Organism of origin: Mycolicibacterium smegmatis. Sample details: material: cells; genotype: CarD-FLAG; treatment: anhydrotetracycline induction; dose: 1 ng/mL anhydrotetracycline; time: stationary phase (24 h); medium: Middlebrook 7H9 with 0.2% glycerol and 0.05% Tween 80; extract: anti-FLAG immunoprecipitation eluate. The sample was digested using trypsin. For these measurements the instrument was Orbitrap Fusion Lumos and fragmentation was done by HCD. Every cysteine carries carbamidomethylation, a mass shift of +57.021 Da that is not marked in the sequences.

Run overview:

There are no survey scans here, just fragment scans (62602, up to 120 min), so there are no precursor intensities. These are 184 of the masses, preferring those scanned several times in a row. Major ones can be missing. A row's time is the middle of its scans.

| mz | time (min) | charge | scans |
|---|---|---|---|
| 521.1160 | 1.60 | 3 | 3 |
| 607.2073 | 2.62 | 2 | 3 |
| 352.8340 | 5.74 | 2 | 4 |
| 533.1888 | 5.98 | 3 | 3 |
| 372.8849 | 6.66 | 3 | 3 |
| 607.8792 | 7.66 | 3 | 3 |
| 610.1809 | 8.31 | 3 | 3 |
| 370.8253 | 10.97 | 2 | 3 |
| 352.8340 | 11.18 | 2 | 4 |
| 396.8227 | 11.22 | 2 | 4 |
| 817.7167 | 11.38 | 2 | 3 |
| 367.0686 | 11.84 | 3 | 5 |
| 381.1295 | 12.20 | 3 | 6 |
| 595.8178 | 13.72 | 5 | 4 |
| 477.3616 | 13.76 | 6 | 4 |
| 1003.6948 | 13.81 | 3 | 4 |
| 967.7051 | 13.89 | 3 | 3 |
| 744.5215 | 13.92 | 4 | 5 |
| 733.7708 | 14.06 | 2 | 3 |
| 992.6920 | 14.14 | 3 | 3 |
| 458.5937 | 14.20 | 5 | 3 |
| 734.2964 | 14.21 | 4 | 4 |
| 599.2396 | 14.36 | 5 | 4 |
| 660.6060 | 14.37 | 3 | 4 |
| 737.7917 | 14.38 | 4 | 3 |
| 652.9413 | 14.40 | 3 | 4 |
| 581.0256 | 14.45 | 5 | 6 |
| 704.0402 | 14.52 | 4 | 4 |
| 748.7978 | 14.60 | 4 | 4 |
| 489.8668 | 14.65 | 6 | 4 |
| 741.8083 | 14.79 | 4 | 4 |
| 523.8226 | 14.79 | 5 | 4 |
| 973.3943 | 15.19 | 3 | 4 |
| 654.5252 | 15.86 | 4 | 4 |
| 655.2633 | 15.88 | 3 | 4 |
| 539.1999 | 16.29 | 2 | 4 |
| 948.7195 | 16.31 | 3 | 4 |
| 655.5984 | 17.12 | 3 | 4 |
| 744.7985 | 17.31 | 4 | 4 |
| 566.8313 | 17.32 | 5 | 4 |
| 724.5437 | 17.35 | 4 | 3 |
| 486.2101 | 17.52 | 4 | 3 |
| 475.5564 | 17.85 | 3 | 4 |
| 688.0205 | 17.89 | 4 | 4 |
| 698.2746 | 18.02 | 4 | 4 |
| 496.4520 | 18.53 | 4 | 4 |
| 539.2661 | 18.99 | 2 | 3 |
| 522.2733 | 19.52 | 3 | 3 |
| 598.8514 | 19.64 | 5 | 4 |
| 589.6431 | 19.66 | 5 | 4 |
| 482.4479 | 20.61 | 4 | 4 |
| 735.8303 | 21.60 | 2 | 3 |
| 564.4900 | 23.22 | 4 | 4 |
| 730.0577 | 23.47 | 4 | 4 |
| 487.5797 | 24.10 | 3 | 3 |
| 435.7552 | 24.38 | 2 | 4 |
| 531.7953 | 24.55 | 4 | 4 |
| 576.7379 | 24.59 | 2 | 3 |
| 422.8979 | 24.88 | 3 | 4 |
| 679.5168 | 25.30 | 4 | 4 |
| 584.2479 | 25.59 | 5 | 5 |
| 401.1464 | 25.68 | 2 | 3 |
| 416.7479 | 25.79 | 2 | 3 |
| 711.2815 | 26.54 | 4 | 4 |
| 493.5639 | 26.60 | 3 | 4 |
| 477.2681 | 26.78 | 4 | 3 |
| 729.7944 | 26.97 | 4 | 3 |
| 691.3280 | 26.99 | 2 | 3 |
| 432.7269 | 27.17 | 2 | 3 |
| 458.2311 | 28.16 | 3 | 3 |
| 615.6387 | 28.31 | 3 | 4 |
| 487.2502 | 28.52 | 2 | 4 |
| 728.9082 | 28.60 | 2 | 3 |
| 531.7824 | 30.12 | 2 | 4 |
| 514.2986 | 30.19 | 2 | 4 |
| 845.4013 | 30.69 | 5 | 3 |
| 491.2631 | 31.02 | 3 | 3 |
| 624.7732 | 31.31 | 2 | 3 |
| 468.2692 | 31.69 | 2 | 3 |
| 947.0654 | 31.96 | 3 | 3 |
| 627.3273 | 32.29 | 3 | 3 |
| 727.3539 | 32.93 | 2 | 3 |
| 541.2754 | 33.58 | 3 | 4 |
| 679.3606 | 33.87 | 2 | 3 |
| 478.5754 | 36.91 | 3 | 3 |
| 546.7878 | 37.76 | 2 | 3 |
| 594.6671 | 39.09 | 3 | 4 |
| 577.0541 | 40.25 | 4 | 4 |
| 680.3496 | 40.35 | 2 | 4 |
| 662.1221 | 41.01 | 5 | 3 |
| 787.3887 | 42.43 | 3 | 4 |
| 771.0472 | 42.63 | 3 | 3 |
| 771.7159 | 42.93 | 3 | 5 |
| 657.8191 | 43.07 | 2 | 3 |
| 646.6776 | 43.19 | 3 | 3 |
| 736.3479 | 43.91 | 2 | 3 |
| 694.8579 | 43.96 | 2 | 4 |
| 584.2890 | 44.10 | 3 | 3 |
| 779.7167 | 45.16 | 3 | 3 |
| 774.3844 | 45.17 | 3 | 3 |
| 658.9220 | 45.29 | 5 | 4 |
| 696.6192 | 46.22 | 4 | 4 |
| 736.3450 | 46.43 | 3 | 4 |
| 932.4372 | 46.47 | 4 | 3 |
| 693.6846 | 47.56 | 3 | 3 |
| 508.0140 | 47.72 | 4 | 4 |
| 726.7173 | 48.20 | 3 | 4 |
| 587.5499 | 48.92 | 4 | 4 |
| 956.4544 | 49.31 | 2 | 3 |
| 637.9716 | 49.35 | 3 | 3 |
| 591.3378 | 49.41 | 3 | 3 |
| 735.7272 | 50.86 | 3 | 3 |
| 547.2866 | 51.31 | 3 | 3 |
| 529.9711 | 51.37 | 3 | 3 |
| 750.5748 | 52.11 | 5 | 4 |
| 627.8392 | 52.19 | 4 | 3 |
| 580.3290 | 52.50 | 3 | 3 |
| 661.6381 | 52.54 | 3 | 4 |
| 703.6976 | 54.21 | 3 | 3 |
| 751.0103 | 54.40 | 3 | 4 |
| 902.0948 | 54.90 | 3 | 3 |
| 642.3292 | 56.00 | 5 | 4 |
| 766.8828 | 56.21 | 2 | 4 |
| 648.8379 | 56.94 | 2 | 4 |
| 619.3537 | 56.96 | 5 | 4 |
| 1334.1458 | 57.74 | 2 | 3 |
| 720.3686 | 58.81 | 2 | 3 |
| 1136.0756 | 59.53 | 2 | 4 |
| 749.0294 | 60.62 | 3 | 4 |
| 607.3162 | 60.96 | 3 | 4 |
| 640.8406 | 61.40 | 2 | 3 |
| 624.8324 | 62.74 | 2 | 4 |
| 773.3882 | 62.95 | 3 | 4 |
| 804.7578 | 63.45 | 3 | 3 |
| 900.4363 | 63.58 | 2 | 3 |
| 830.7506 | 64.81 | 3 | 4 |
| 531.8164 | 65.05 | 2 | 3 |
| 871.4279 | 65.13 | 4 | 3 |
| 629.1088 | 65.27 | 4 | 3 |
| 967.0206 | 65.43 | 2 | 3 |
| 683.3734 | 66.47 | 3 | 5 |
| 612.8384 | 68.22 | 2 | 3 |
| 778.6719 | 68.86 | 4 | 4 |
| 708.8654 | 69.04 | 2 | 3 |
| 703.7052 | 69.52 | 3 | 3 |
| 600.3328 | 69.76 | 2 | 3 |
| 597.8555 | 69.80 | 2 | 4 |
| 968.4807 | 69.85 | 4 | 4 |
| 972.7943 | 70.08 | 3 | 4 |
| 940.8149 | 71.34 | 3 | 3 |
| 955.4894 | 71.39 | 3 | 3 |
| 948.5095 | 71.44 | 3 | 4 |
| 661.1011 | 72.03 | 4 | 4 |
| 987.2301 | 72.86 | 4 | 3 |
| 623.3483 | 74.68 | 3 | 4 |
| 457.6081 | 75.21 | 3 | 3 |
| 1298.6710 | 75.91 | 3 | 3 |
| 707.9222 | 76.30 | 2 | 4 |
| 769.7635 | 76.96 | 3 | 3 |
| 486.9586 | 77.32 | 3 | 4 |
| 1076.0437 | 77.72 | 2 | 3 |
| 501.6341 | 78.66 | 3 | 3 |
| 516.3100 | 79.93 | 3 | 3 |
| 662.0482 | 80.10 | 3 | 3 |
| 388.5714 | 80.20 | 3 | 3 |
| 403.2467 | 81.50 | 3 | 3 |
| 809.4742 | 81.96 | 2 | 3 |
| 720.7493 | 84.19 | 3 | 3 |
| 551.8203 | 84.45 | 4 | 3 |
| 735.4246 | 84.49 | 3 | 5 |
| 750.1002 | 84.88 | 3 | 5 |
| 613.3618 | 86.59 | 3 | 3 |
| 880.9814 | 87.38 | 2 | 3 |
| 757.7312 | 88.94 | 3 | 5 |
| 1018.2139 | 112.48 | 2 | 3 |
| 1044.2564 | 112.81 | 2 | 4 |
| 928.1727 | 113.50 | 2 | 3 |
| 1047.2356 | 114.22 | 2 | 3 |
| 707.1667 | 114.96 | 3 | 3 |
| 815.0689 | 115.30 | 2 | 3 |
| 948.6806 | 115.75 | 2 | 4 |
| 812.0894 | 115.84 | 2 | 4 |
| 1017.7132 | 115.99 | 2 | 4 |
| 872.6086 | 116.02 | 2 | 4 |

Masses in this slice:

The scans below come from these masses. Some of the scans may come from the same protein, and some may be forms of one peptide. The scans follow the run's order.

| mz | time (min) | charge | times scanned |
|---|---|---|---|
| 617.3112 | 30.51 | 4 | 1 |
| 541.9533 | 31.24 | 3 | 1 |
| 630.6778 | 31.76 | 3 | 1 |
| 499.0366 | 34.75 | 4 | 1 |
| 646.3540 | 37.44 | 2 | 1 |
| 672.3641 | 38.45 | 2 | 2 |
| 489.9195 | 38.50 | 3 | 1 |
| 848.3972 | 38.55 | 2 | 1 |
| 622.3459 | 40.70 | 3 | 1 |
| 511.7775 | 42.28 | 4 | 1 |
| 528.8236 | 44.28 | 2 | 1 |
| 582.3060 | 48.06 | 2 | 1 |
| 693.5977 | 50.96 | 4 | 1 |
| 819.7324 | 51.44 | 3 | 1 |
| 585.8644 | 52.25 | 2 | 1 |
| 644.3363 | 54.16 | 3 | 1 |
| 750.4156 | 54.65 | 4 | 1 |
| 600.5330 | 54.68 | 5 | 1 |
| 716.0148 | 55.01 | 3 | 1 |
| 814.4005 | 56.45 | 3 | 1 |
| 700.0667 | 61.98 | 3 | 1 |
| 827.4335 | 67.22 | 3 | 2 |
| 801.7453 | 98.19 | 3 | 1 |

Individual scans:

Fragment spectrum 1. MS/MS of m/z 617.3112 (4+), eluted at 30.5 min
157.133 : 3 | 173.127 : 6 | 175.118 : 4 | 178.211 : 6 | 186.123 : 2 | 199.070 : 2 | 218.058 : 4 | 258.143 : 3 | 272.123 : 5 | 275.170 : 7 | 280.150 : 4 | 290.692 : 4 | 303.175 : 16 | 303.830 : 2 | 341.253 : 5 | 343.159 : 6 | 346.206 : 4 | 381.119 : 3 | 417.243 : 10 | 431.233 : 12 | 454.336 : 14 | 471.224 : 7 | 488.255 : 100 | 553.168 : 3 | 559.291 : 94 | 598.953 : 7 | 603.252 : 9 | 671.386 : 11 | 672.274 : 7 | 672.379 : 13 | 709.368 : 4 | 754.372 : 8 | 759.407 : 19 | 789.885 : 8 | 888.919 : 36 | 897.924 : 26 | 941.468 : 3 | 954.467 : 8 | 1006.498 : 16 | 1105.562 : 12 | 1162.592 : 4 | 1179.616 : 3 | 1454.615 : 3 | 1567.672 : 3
Top candidate: KVLICGYGDVGKGCAESLAGQGAR - 99%
Protein: Adenosylhomocysteinase (ahcY, A4ZHR8)
Peaks accounted for:
175.118 → y(1)
186.123 → int(GK)
218.058 → int(CG)
272.123 → int(GDV)
280.150 → y(6)++
303.175 → y(3)
341.253 → b(3)
381.119 → int(CGY)
431.233 → y(4)
454.336 → b(4)
471.224 → y(5)-NH3
488.255 → y(5)
559.291 → y(6)
598.953 → b(17)+++
671.386 → b(6)
672.379 → y(7)
754.372 → b(14)++
759.407 → y(8)
789.885 → b(15)++
888.919 → b(17)-H2O++
897.924 → b(17)++
941.468 → y(10)-H2O
954.467 → b(18)++
1006.498 → b(9)
1105.562 → b(10)
1162.592 → b(11)

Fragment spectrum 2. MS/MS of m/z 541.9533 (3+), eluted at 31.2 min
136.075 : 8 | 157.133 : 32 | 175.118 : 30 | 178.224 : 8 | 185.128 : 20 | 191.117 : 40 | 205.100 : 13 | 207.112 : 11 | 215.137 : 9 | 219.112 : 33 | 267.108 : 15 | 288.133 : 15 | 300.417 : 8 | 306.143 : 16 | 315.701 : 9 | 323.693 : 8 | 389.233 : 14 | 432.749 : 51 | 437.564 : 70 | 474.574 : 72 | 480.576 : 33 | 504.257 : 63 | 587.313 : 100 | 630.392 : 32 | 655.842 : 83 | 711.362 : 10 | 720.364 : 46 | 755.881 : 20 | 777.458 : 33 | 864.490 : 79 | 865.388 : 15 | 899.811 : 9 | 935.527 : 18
Top candidate: LAEHEMPGLMALRR - 99%
Protein: Adenosylhomocysteinase (ahcY, A4ZHR8)
Peaks accounted for:
157.133 → a(2)
175.118 → y(1)
185.128 → b(2)
323.693 → y(5)++
437.564 → y(11)+++
480.576 → y(12)+++
504.257 → y(13)+++
587.313 → y(10)++
655.842 → y(11)++
711.362 → y(12)-H2O++
720.364 → y(12)++
755.881 → y(13)++
865.388 → b(8)
Probable co-eluting peptide: FASFIDKVR, 2+, precursor 541.80. Ions: b(2) 219.112, b(3) 306.143, y(5) 630.392, y(6) 777.458, y(7) 864.490, y(8) 935.527

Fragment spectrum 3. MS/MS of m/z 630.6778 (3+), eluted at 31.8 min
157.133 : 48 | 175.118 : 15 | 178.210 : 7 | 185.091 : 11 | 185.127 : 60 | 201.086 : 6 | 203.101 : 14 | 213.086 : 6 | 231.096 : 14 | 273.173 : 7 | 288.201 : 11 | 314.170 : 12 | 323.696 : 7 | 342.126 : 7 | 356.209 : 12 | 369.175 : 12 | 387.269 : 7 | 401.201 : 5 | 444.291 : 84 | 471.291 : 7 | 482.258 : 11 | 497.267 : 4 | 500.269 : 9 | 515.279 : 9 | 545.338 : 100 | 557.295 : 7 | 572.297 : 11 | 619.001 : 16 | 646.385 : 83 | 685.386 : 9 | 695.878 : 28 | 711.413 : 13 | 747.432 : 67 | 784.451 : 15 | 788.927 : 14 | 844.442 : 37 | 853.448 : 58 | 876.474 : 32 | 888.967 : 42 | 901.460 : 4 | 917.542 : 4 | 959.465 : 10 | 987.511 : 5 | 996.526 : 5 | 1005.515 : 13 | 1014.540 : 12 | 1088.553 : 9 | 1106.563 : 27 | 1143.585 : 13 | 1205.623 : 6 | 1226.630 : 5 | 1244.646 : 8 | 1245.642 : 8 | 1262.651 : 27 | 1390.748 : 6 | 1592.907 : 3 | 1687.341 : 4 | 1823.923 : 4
Top candidate: IAESVKGVTEETTTGVLR - 99%
Protein: Adenosylhomocysteinase (ahcY, A4ZHR8)
Peaks accounted for:
157.133 → a(2)
175.118 → y(1)
185.091 → int(TT-H2O)
185.127 → b(2)
201.086 → int(AE)
203.101 → int(TT)
213.086 → int(TE-H2O)
231.096 → int(TE)
273.173 → y(5)++
288.201 → y(2)
314.170 → b(3)
323.696 → y(6)++
387.269 → y(3)
401.201 → b(4)
444.291 → y(4)
482.258 → b(5)-H2O
500.269 → b(5)
545.338 → y(5)
572.297 → b(11)++
646.385 → y(6)
685.386 → b(7)
695.878 → y(13)++
747.432 → y(7)
784.451 → b(8)
788.927 → y(15)++
844.442 → y(16)-H2O++
853.448 → y(16)++
876.474 → y(8)
888.967 → y(17)++
987.511 → y(9)-H2O
996.526 → b(10)-H2O
1005.515 → y(9)
1014.540 → b(10)
1088.553 → y(10)-H2O
1106.563 → y(10)
1143.585 → b(11)
1205.623 → y(11)
1226.630 → b(12)-H2O
1262.651 → y(12)
1390.748 → y(13)

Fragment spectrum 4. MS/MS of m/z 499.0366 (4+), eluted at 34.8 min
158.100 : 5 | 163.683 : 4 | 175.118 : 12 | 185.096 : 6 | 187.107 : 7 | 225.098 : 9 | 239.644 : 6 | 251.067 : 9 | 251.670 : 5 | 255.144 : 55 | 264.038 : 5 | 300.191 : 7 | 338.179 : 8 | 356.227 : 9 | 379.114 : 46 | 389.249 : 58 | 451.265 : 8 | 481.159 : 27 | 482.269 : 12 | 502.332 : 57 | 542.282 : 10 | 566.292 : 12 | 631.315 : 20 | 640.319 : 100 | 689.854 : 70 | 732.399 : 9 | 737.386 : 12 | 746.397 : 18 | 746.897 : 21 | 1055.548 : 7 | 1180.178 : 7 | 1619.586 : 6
Top candidate: HSLIDGINRGTDVLIGGKK - 90%
Protein: Adenosylhomocysteinase (ahcY, A4ZHR8)
Peaks accounted for:
225.098 → b(2)
251.670 → y(5)++
338.179 → b(3)
356.227 → int(IGGK)
389.249 → y(4)
451.265 → b(4)
502.332 → y(5)
566.292 → b(5)
631.315 → b(12)-H2O++
640.319 → b(12)++
689.854 → b(13)++
737.386 → b(14)-H2O++
746.397 → b(14)++
746.897 → b(14)++ isotope

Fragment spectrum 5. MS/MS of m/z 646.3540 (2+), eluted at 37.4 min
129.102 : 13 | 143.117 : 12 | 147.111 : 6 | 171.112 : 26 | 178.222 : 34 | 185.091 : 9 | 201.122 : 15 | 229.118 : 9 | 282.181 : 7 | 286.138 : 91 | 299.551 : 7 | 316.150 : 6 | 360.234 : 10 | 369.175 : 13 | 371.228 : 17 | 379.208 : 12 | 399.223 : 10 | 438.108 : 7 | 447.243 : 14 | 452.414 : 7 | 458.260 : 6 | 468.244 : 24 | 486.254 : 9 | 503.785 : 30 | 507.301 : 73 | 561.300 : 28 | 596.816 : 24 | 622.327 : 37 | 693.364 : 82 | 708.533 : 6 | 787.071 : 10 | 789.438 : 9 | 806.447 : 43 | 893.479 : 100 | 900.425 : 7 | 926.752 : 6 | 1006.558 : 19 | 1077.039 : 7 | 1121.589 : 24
Top candidate: VADLSLADFGRK - 99%
Protein: Adenosylhomocysteinase (ahcY, A4ZHR8)
Peaks accounted for:
129.102 → y(1)-H2O
143.117 → a(2)
147.111 → y(1)
171.112 → b(2)
201.122 → int(LS)
229.118 → int(DL)
286.138 → b(3)
316.150 → int(DLS)
360.234 → y(3)
371.228 → a(4)
399.223 → b(4)
447.243 → y(8)++
458.260 → a(5)
468.244 → b(5)-H2O
486.254 → b(5)
503.785 → y(9)++
507.301 → y(4)
561.300 → y(10)++
596.816 → y(11)++
622.327 → y(5)
693.364 → y(6)
806.447 → y(7)
893.479 → y(8)
1006.558 → y(9)
1121.589 → y(10)

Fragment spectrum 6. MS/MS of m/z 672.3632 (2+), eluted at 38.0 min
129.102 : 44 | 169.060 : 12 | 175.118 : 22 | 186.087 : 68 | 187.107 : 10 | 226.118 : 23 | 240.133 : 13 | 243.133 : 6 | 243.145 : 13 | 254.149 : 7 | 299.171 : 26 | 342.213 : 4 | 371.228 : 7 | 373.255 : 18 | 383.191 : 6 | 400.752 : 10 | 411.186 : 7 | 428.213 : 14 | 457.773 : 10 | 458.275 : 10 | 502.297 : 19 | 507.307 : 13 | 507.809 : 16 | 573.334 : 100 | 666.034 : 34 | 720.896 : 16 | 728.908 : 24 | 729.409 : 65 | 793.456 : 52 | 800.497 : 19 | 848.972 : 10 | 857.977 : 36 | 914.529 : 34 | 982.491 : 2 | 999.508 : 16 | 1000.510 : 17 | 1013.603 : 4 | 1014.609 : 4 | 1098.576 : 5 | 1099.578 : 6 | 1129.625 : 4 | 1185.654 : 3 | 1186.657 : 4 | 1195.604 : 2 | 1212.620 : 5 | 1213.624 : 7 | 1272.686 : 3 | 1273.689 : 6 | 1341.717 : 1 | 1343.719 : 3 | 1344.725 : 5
Top candidate: none found
Seems to contain ions of: ANLEKLASGDVNKVAEVVR, 3+, precursor 671.38. Ions: y(1) 175.118, b(2) 186.087, b(3) 299.171, y(3) 373.255, b(4) 428.213, y(4) 502.297, y(5) 573.334, y(7) 800.497, b(10) 999.508, b(11) 1098.576, y(11) 1185.654, b(12) 1212.620, y(12) 1272.686, y(13) 1343.719

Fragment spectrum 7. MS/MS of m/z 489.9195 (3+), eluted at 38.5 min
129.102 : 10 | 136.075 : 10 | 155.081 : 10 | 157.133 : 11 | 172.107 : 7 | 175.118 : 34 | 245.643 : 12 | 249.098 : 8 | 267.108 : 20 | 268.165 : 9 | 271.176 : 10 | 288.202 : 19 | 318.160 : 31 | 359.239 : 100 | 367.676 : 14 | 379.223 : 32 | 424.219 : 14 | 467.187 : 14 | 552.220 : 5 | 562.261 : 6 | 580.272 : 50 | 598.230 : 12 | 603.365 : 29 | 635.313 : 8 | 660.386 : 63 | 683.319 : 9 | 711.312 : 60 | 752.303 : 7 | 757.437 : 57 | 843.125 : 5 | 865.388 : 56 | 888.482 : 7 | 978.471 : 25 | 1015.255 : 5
Compared with scan 2, this peptide measures about 156.10 Da lighter. Recurring here: scan 2's b(8) and y(1). Shifted by that mass, divided by the ion's charge: scan 2's y(5)++ to 245.643 (y(4)++ here).
Top candidate: LAEHEMPGLMALR - 99%
Protein: Adenosylhomocysteinase (ahcY, A4ZHR8)
Peaks accounted for:
155.081 → int(PG)
157.133 → a(2)
175.118 → y(1)
245.643 → y(4)++
249.098 → int(EH-H2O)
267.108 → int(EH)
268.165 → int(PGL)
271.176 → y(2)-NH3
288.202 → y(2)
359.239 → y(3)
379.223 → y(7)++
467.187 → int(AEHE)
562.261 → b(5)-H2O
580.272 → b(5)
603.365 → y(5)
660.386 → y(6)
683.319 → a(6)
711.312 → b(6)
757.437 → y(7)
865.388 → b(8)
888.482 → y(8)
978.471 → b(9)

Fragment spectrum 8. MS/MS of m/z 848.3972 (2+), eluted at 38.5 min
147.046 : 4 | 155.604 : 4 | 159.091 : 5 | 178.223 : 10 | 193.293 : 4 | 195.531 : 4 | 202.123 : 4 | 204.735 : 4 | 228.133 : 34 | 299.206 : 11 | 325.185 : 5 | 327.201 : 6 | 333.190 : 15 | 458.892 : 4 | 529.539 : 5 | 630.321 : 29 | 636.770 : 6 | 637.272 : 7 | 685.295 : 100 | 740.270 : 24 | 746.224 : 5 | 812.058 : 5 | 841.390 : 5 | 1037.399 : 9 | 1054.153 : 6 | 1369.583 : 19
Top candidate: AGVVPPAEDDDPAEWK - 90%
Protein: Adenosylhomocysteinase (ahcY, A4ZHR8)
Peaks accounted for:
159.091 → imm. W
228.133 → b(3)
299.206 → a(4)
327.201 → b(4)
333.190 → y(2)
630.321 → y(5)
636.770 → y(11)++
637.272 → y(11)++ isotope
685.295 → y(12)++
1369.583 → y(12)

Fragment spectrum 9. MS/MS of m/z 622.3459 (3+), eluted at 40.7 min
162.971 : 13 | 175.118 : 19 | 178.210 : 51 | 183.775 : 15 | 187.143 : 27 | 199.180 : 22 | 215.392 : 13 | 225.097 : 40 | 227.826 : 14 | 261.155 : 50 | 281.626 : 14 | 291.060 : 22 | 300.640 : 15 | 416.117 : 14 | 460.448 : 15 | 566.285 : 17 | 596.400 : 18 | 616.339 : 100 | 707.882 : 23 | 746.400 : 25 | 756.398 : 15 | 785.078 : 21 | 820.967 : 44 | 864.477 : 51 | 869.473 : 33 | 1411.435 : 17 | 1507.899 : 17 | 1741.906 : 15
Relative to scan 4, this peptide measures about 128.10 Da lighter. The peaks in common include that scan's b(2), b(5) and b(14)++. Shifted by that mass: scan 4's y(4) to 261.155 (y(3) here).
Top candidate: HSLIDGINRGTDVLIGGK - 90%
Protein: Adenosylhomocysteinase (ahcY, A4ZHR8)
Peaks accounted for:
225.097 → b(2)
261.155 → y(3)
566.285 → b(5)
616.339 → prec-H2O+++
707.882 → y(14)++
746.400 → b(14)++
820.967 → y(16)++
864.477 → y(17)++

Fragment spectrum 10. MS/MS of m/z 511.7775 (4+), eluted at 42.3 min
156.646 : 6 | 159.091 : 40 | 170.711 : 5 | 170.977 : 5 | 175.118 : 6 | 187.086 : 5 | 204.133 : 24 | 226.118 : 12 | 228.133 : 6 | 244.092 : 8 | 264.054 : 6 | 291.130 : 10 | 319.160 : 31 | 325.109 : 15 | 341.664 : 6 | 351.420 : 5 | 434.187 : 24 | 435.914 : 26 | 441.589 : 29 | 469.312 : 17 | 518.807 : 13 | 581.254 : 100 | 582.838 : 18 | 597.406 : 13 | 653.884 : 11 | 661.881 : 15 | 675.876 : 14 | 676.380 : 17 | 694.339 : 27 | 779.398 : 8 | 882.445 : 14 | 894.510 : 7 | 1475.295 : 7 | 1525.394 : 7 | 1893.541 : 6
Top candidate: KINIKPQVDQWIFDDGK - 99%
Protein: Adenosylhomocysteinase (ahcY, A4ZHR8)
Peaks accounted for:
159.091 → imm. W
204.133 → y(2)
226.118 → int(PQ)
228.133 → int(IN)
244.092 → int(DQ)
291.130 → y(5)++
319.160 → y(3)
434.187 → y(4)
469.312 → b(4)
518.807 → b(9)++
581.254 → y(5)
582.838 → b(10)++
597.406 → b(5)
675.876 → b(11)++
676.380 → b(11)++ isotope
694.339 → y(6)

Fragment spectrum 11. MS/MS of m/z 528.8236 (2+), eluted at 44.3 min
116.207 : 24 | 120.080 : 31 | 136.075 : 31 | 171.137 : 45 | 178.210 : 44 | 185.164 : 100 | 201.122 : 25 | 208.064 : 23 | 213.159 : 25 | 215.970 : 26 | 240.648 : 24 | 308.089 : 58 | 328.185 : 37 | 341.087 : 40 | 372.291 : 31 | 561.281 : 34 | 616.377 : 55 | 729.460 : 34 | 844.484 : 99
Top candidate: LVDLGVTLAR - 85%
Protein: UspA (MSMEI_4260, I7GBZ6)
Peaks accounted for:
185.164 → a(2)
201.122 → int(VT)
213.159 → b(2)
328.185 → b(3)
616.377 → y(6)
729.460 → y(7)
844.484 → y(8)

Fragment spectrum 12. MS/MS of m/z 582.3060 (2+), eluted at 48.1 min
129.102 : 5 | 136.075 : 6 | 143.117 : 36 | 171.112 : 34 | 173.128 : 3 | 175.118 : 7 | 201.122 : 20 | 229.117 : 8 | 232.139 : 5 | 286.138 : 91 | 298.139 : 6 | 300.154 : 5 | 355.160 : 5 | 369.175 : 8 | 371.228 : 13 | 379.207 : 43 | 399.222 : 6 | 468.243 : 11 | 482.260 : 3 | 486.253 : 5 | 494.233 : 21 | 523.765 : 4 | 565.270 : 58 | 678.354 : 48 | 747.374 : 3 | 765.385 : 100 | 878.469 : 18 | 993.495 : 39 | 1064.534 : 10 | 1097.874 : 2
Relative to scan 5, the neutral mass is about 128.10 Da lighter. Shared peaks include that scan's b(2), b(3), b(4) and b(5). Moved by the same mass: that scan's y(3) to 232.139 (y(2) here), y(4) to 379.207 (y(3) here), y(5) to 494.233 (y(4) here), y(6) to 565.270 (y(5) here), y(7) to 678.354 (y(6) here).
Top candidate: VADLSLADFGR - 99%
Protein: Adenosylhomocysteinase (ahcY, A4ZHR8)
Peaks accounted for:
143.117 → a(2)
171.112 → b(2)
173.128 → int(LS-CO)
175.118 → y(1)
201.122 → int(LS)
229.117 → int(DL)
232.139 → y(2)
286.138 → b(3)
300.154 → int(ADL)
371.228 → a(4)
379.207 → y(3)
399.222 → b(4)
468.243 → b(5)-H2O
486.253 → b(5)
494.233 → y(4)
523.765 → y(10)-H2O++
565.270 → y(5)
678.354 → y(6)
747.374 → y(7)-H2O
765.385 → y(7)
878.469 → y(8)
993.495 → y(9)
1064.534 → y(10)

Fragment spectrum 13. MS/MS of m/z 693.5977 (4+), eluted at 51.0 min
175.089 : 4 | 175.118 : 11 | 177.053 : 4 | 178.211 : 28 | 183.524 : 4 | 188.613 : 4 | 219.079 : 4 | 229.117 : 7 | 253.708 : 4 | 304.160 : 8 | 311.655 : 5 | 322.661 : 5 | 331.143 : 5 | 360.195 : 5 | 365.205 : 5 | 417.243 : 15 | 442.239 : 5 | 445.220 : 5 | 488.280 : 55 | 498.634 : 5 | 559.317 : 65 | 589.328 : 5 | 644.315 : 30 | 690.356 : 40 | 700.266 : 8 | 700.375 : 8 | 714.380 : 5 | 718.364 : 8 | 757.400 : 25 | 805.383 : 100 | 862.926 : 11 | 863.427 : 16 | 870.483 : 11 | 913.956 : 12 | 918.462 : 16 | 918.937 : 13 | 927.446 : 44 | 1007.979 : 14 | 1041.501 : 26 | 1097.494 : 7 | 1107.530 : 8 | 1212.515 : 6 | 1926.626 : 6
Top candidate: AMKNQAILGNIGHFDNEIDMAALER - 99%
Protein: Adenosylhomocysteinase (ahcY, A4ZHR8)
Peaks accounted for:
175.089 → a(2)
175.118 → y(1)
229.117 → int(ID)
304.160 → y(2)
322.661 → b(6)++
417.243 → y(3)
442.239 → int(KNQA)
445.220 → b(4)
488.280 → y(4)
559.317 → y(5)
644.315 → b(6)
690.356 → y(6)
757.400 → b(7)
805.383 → y(7)
862.926 → b(16)++
863.427 → b(16)++ isotope
870.483 → b(8)
918.462 → y(8)
918.937 → b(17)-NH3++
927.446 → b(17)++
1007.979 → y(18)++
1041.501 → b(19)++

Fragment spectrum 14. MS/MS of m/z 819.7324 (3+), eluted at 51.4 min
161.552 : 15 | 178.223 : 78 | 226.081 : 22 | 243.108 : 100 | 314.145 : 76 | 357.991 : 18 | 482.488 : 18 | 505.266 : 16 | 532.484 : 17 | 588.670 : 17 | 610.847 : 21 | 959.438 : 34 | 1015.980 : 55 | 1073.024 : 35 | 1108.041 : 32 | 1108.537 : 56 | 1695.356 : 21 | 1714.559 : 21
Top candidate: NQAILGNIGHFDNEIDM(+15.99)AALER - 60%
Protein: Adenosylhomocysteinase (ahcY, A4ZHR8), if the peptide is right
Peaks accounted for:
226.081 → b(2)-NH3
243.108 → b(2)
314.145 → b(3)
959.438 → y(17)++
1015.980 → y(18)++
1108.041 → y(20)++
1108.537 → y(20)++ isotope

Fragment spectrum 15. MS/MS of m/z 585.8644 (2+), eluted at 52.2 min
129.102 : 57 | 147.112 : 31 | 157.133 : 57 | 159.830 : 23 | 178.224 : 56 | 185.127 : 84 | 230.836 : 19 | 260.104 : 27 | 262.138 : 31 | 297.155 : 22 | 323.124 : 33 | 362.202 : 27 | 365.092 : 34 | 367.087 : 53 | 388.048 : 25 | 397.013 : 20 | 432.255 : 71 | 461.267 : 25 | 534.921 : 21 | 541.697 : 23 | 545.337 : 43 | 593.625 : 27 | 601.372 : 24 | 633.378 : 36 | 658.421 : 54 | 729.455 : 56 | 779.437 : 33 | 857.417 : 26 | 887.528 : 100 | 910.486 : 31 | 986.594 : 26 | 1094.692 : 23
Top candidate: ALVGTALLGLSR - 99%
Protein: Caax amino protease family protein (MSMEG_5821, A0R4G2)
Peaks accounted for:
157.133 → a(2)
185.127 → b(2)
432.255 → y(4)
545.337 → y(5)
658.421 → y(6)
729.455 → y(7)
887.528 → y(9)
986.594 → y(10)

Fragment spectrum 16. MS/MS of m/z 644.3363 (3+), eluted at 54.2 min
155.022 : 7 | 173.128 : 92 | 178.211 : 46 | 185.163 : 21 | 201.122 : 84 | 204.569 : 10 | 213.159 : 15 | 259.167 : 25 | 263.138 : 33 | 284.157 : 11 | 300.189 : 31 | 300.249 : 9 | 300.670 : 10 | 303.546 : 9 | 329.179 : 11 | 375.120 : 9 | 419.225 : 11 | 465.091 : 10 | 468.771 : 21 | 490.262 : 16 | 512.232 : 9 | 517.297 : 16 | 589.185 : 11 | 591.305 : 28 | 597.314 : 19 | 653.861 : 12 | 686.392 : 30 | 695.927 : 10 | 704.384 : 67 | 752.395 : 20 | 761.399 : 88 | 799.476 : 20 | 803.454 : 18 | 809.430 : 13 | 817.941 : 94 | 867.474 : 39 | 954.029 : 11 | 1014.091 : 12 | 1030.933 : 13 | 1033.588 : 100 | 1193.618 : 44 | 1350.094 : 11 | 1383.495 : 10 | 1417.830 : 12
Top candidate: TVEEAIGEADIVITATGNK - 90%
Protein: Adenosylhomocysteinase (ahcY, A4ZHR8)
Peaks accounted for:
173.128 → a(2)
201.122 → b(2)
419.225 → y(4)
490.262 → y(5)
512.232 → b(5)-H2O
591.305 → y(6)
686.392 → y(7)-H2O
704.384 → y(7)
803.454 → y(8)

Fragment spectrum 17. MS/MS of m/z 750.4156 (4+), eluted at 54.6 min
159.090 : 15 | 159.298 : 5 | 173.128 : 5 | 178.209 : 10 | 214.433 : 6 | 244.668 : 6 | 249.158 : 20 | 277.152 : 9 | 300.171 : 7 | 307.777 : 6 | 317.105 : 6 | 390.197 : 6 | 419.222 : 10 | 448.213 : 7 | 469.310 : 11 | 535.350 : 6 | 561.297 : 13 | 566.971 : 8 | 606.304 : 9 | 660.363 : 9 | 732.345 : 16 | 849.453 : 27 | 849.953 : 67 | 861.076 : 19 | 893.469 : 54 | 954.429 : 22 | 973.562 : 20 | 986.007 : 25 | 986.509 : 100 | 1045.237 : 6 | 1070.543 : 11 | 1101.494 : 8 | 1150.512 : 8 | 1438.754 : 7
Top candidate: KINIKPQVDQWIFDDGKSIIVLSEGR - 60%
Protein: Adenosylhomocysteinase (ahcY, A4ZHR8), if the peptide is right
Peaks accounted for:
159.090 → imm. W
448.213 → y(4)
469.310 → b(4)
561.297 → y(5)
660.363 → y(6)
973.562 → y(9)
Probable co-eluting peptide: SAYPGQITSNMFCAGYLEGGK, 3+, precursor 751.01. Ions: y(4) 390.197, y(9) 954.429, y(10) 1101.494, b(11) 1150.512

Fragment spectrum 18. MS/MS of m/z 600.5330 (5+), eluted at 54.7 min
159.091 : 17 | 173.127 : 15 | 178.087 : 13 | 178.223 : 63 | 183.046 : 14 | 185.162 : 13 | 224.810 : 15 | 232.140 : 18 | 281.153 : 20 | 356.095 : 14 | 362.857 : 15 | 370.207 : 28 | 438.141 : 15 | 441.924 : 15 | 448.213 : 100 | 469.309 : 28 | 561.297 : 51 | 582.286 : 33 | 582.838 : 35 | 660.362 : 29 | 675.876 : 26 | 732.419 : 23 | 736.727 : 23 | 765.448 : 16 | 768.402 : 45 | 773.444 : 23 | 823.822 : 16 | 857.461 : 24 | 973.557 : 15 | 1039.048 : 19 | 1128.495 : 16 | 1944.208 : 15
Relative to scan 10, the neutral mass is about 954.55 Da heavier. Recurring here: that scan's b(4), b(10)++ and b(11)++. Moved by the same mass, divided by the ion's charge: scan 10's y(5)++ to 768.402 (y(14)++ here).
Top candidate: KINIKPQVDQWIFDDGKSIIVLSEGR - 90%
Protein: Adenosylhomocysteinase (ahcY, A4ZHR8)
Peaks accounted for:
159.091 → imm. W
232.140 → y(2)
281.153 → y(5)++
448.213 → y(4)
469.309 → b(4)
561.297 → y(5)
582.838 → b(10)++
660.362 → y(6)
675.876 → b(11)++
732.419 → b(12)++
768.402 → y(14)++
773.444 → y(7)
973.557 → y(9)

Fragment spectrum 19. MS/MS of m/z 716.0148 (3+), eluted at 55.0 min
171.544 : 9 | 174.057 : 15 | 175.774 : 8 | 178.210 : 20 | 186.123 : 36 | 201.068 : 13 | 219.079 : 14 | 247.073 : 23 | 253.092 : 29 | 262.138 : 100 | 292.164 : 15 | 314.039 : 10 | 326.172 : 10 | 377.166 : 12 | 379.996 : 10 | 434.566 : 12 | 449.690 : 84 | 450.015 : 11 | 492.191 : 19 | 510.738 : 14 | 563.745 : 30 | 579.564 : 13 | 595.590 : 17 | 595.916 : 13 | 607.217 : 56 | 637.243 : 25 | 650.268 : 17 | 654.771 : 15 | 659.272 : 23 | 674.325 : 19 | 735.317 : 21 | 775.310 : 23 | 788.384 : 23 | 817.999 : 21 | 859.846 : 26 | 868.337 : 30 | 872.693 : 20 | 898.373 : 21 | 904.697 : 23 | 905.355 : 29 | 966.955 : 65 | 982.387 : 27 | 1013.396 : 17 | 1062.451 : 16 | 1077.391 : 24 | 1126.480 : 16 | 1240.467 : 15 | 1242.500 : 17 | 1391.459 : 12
Top candidate: NVDELIDLVDRESEGESAR - 90%
Protein: UspA (MSMEI_4260, I7GBZ6)
Peaks accounted for:
186.123 → a(2)
510.738 → y(9)++
674.325 → y(12)++
735.317 → y(7)
788.384 → y(14)++
966.955 → y(17)++

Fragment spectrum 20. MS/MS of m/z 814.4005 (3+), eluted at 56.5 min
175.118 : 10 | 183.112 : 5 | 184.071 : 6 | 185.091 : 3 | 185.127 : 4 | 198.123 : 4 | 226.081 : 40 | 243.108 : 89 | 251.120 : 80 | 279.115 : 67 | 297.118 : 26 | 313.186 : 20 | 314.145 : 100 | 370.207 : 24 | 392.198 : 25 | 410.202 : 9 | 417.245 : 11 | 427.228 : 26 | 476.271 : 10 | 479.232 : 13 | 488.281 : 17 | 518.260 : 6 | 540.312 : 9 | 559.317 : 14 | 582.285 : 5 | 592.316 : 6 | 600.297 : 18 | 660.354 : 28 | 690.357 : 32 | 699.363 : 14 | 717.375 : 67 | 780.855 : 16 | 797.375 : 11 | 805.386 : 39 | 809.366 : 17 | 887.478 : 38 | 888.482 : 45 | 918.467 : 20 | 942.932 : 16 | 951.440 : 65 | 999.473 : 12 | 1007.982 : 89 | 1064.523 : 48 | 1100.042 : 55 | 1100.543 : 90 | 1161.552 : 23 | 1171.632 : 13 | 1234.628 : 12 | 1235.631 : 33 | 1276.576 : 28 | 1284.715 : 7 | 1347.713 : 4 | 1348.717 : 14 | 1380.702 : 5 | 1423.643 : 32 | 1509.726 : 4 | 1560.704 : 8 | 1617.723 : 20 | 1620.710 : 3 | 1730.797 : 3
Compared with scan 13, this peptide measures about 330.18 Da lighter. Recurring here: that scan's y(1), y(3), y(4), y(5), y(6), y(7), y(8) and y(18)++. Shifted by that mass: that scan's b(7) to 427.228 (b(4) here), b(8) to 540.312 (b(5) here).
Top candidate: NQAILGNIGHFDNEIDMAALER - 99%
Protein: Adenosylhomocysteinase (ahcY, A4ZHR8)
Peaks accounted for:
175.118 → y(1)
185.127 → int(AI)
226.081 → b(2)-NH3
243.108 → b(2)
297.118 → b(3)-NH3
313.186 → int(QAI)
314.145 → b(3)
410.202 → b(4)-NH3
417.245 → y(3)
427.228 → b(4)
488.281 → y(4)
540.312 → b(5)
559.317 → y(5)
690.357 → y(6)
780.855 → y(13)++
805.386 → y(7)
809.366 → y(14)++
918.467 → y(8)
942.932 → y(17)-NH3++
951.440 → y(17)++
999.473 → y(18)-NH3++
1007.982 → y(18)++
1064.523 → y(19)++
1100.042 → y(20)++
1100.543 → y(20)++ isotope
1161.552 → y(10)
1276.576 → y(11)
1423.643 → y(12)
1560.704 → y(13)
1617.723 → y(14)
1730.797 → y(15)
Probable co-eluting peptide: MFLSM(+15.99)LGIGPSKTEV, 2+, precursor 813.42. Ions: b(2) 279.115, b(3) 392.198, y(4) 476.271, b(4) 479.232, y(6) 660.354, y(7) 717.375, y(9) 887.478, y(12) 1234.628, y(13) 1347.713

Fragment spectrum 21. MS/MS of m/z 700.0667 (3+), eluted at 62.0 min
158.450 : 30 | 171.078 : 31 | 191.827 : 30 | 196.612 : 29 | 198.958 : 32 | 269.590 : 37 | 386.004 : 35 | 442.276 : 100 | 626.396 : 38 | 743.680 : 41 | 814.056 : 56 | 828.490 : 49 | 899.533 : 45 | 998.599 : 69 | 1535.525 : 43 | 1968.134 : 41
Top candidate: TGSVAAAVVASSVVATTALPAVR - 60%
Protein: Caax amino protease family protein (MSMEG_5821, A0R4G2), if the peptide is right
Peaks accounted for:
442.276 → y(4)
626.396 → y(6)
828.490 → y(8)
899.533 → y(9)
998.599 → y(10)

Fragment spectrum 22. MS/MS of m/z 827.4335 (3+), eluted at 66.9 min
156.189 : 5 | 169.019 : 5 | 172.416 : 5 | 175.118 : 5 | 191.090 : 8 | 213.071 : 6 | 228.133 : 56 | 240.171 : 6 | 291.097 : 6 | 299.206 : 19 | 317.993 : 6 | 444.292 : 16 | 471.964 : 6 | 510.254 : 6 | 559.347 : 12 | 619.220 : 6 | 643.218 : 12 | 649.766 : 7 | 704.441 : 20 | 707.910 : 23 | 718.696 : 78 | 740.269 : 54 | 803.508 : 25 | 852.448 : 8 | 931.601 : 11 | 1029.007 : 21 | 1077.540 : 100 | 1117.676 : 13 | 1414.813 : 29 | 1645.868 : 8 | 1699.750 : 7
Compared with scan 8, this peptide measures about 784.50 Da heavier. Recurring here: that scan's b(3). Shifted by that mass, divided by the ion's charge: scan 8's y(2) to 1117.676 (y(9) here), y(5) to 1414.813 (y(12) here), y(11)++ to 1029.007 (y(18)++ here), y(12)++ to 1077.540 (y(19)++ here).
Top candidate: AGVVPPAEDDDPAEWKVFLGVLR - 90%
Protein: Adenosylhomocysteinase (ahcY, A4ZHR8)
Peaks accounted for:
175.118 → y(1)
228.133 → b(3)
444.292 → y(4)
559.347 → y(9)++
643.218 → int(PAEDDD)
704.441 → y(6)
707.910 → y(12)++
803.508 → y(7)
931.601 → y(8)
1029.007 → y(18)++
1077.540 → y(19)++
1117.676 → y(9)
1414.813 → y(12)

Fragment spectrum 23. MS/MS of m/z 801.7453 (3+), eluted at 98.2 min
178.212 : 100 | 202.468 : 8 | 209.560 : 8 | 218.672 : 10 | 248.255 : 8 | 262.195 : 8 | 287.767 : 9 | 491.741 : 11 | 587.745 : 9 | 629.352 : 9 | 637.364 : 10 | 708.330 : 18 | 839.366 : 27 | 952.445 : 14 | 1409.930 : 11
Top candidate: VSVTEIDPINALQALMDGFDVR - 60%
Protein: Adenosylhomocysteinase (ahcY, A4ZHR8), if the peptide is right
Peaks accounted for:
629.352 → b(6)
637.364 → int(PINALQ)
708.330 → y(6)
839.366 → y(7)
952.445 → y(8)

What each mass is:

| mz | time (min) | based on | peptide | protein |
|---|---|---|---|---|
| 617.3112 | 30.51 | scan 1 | KVLICGYGDVGKGCAESLAGQGAR | ahcY |
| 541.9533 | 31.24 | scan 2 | LAEHEMPGLMALRR | ahcY |
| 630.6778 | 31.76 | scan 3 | IAESVKGVTEETTTGVLR | ahcY |
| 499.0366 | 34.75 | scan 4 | HSLIDGINRGTDVLIGGKK | ahcY |
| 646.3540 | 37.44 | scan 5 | VADLSLADFGRK | ahcY |
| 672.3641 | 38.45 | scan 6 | unknown | - |
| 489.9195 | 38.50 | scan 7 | LAEHEMPGLMALR | ahcY |
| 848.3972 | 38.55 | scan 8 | AGVVPPAEDDDPAEWK | ahcY |
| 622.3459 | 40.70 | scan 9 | HSLIDGINRGTDVLIGGK | ahcY |
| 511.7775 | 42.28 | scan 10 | KINIKPQVDQWIFDDGK | ahcY |
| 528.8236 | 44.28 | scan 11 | LVDLGVTLAR | UspA (I7GBZ6) |
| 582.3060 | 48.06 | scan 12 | VADLSLADFGR | ahcY |
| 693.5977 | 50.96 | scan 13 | AMKNQAILGNIGHFDNEIDMAALER | ahcY |
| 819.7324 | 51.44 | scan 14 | NQAILGNIGHFDNEIDM(+15.99)AALER (uncertain) | ahcY, if the peptide is right |
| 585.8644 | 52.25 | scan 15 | ALVGTALLGLSR | Caax amino protease family protein (A0R4G2) |
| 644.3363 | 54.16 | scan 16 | TVEEAIGEADIVITATGNK | ahcY |
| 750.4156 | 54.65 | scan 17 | KINIKPQVDQWIFDDGKSIIVLSEGR (uncertain) | ahcY, if the peptide is right |
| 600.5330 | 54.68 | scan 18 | KINIKPQVDQWIFDDGKSIIVLSEGR | ahcY |
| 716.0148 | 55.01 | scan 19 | NVDELIDLVDRESEGESAR | UspA (I7GBZ6) |
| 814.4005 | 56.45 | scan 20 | NQAILGNIGHFDNEIDMAALER | ahcY |
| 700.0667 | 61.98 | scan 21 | TGSVAAAVVASSVVATTALPAVR (uncertain) | Caax amino protease family protein (A0R4G2), if the peptide is right |
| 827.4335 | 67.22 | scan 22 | AGVVPPAEDDDPAEWKVFLGVLR | ahcY |
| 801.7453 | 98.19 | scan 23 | VSVTEIDPINALQALMDGFDVR (uncertain) | ahcY, if the peptide is right |

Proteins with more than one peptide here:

- Scans 1, 2, 3, 4, 5, 7, 8, 9, 10, 12, 13, 16, 18, 20 and 22: 15 peptides of Adenosylhomocysteinase (ahcY, A4ZHR8). These scans cover residues 16-27, 31-44, 164-186, 199-216, 250-291, 314-332, 342-366 and 371-396 of its 485 residues. Scans 14, 17 and 23 may belong here too.
- Scans 11 and 19: 2 peptides of UspA (MSMEI_4260, I7GBZ6). These scans cover residues 54-82 of its 272 residues.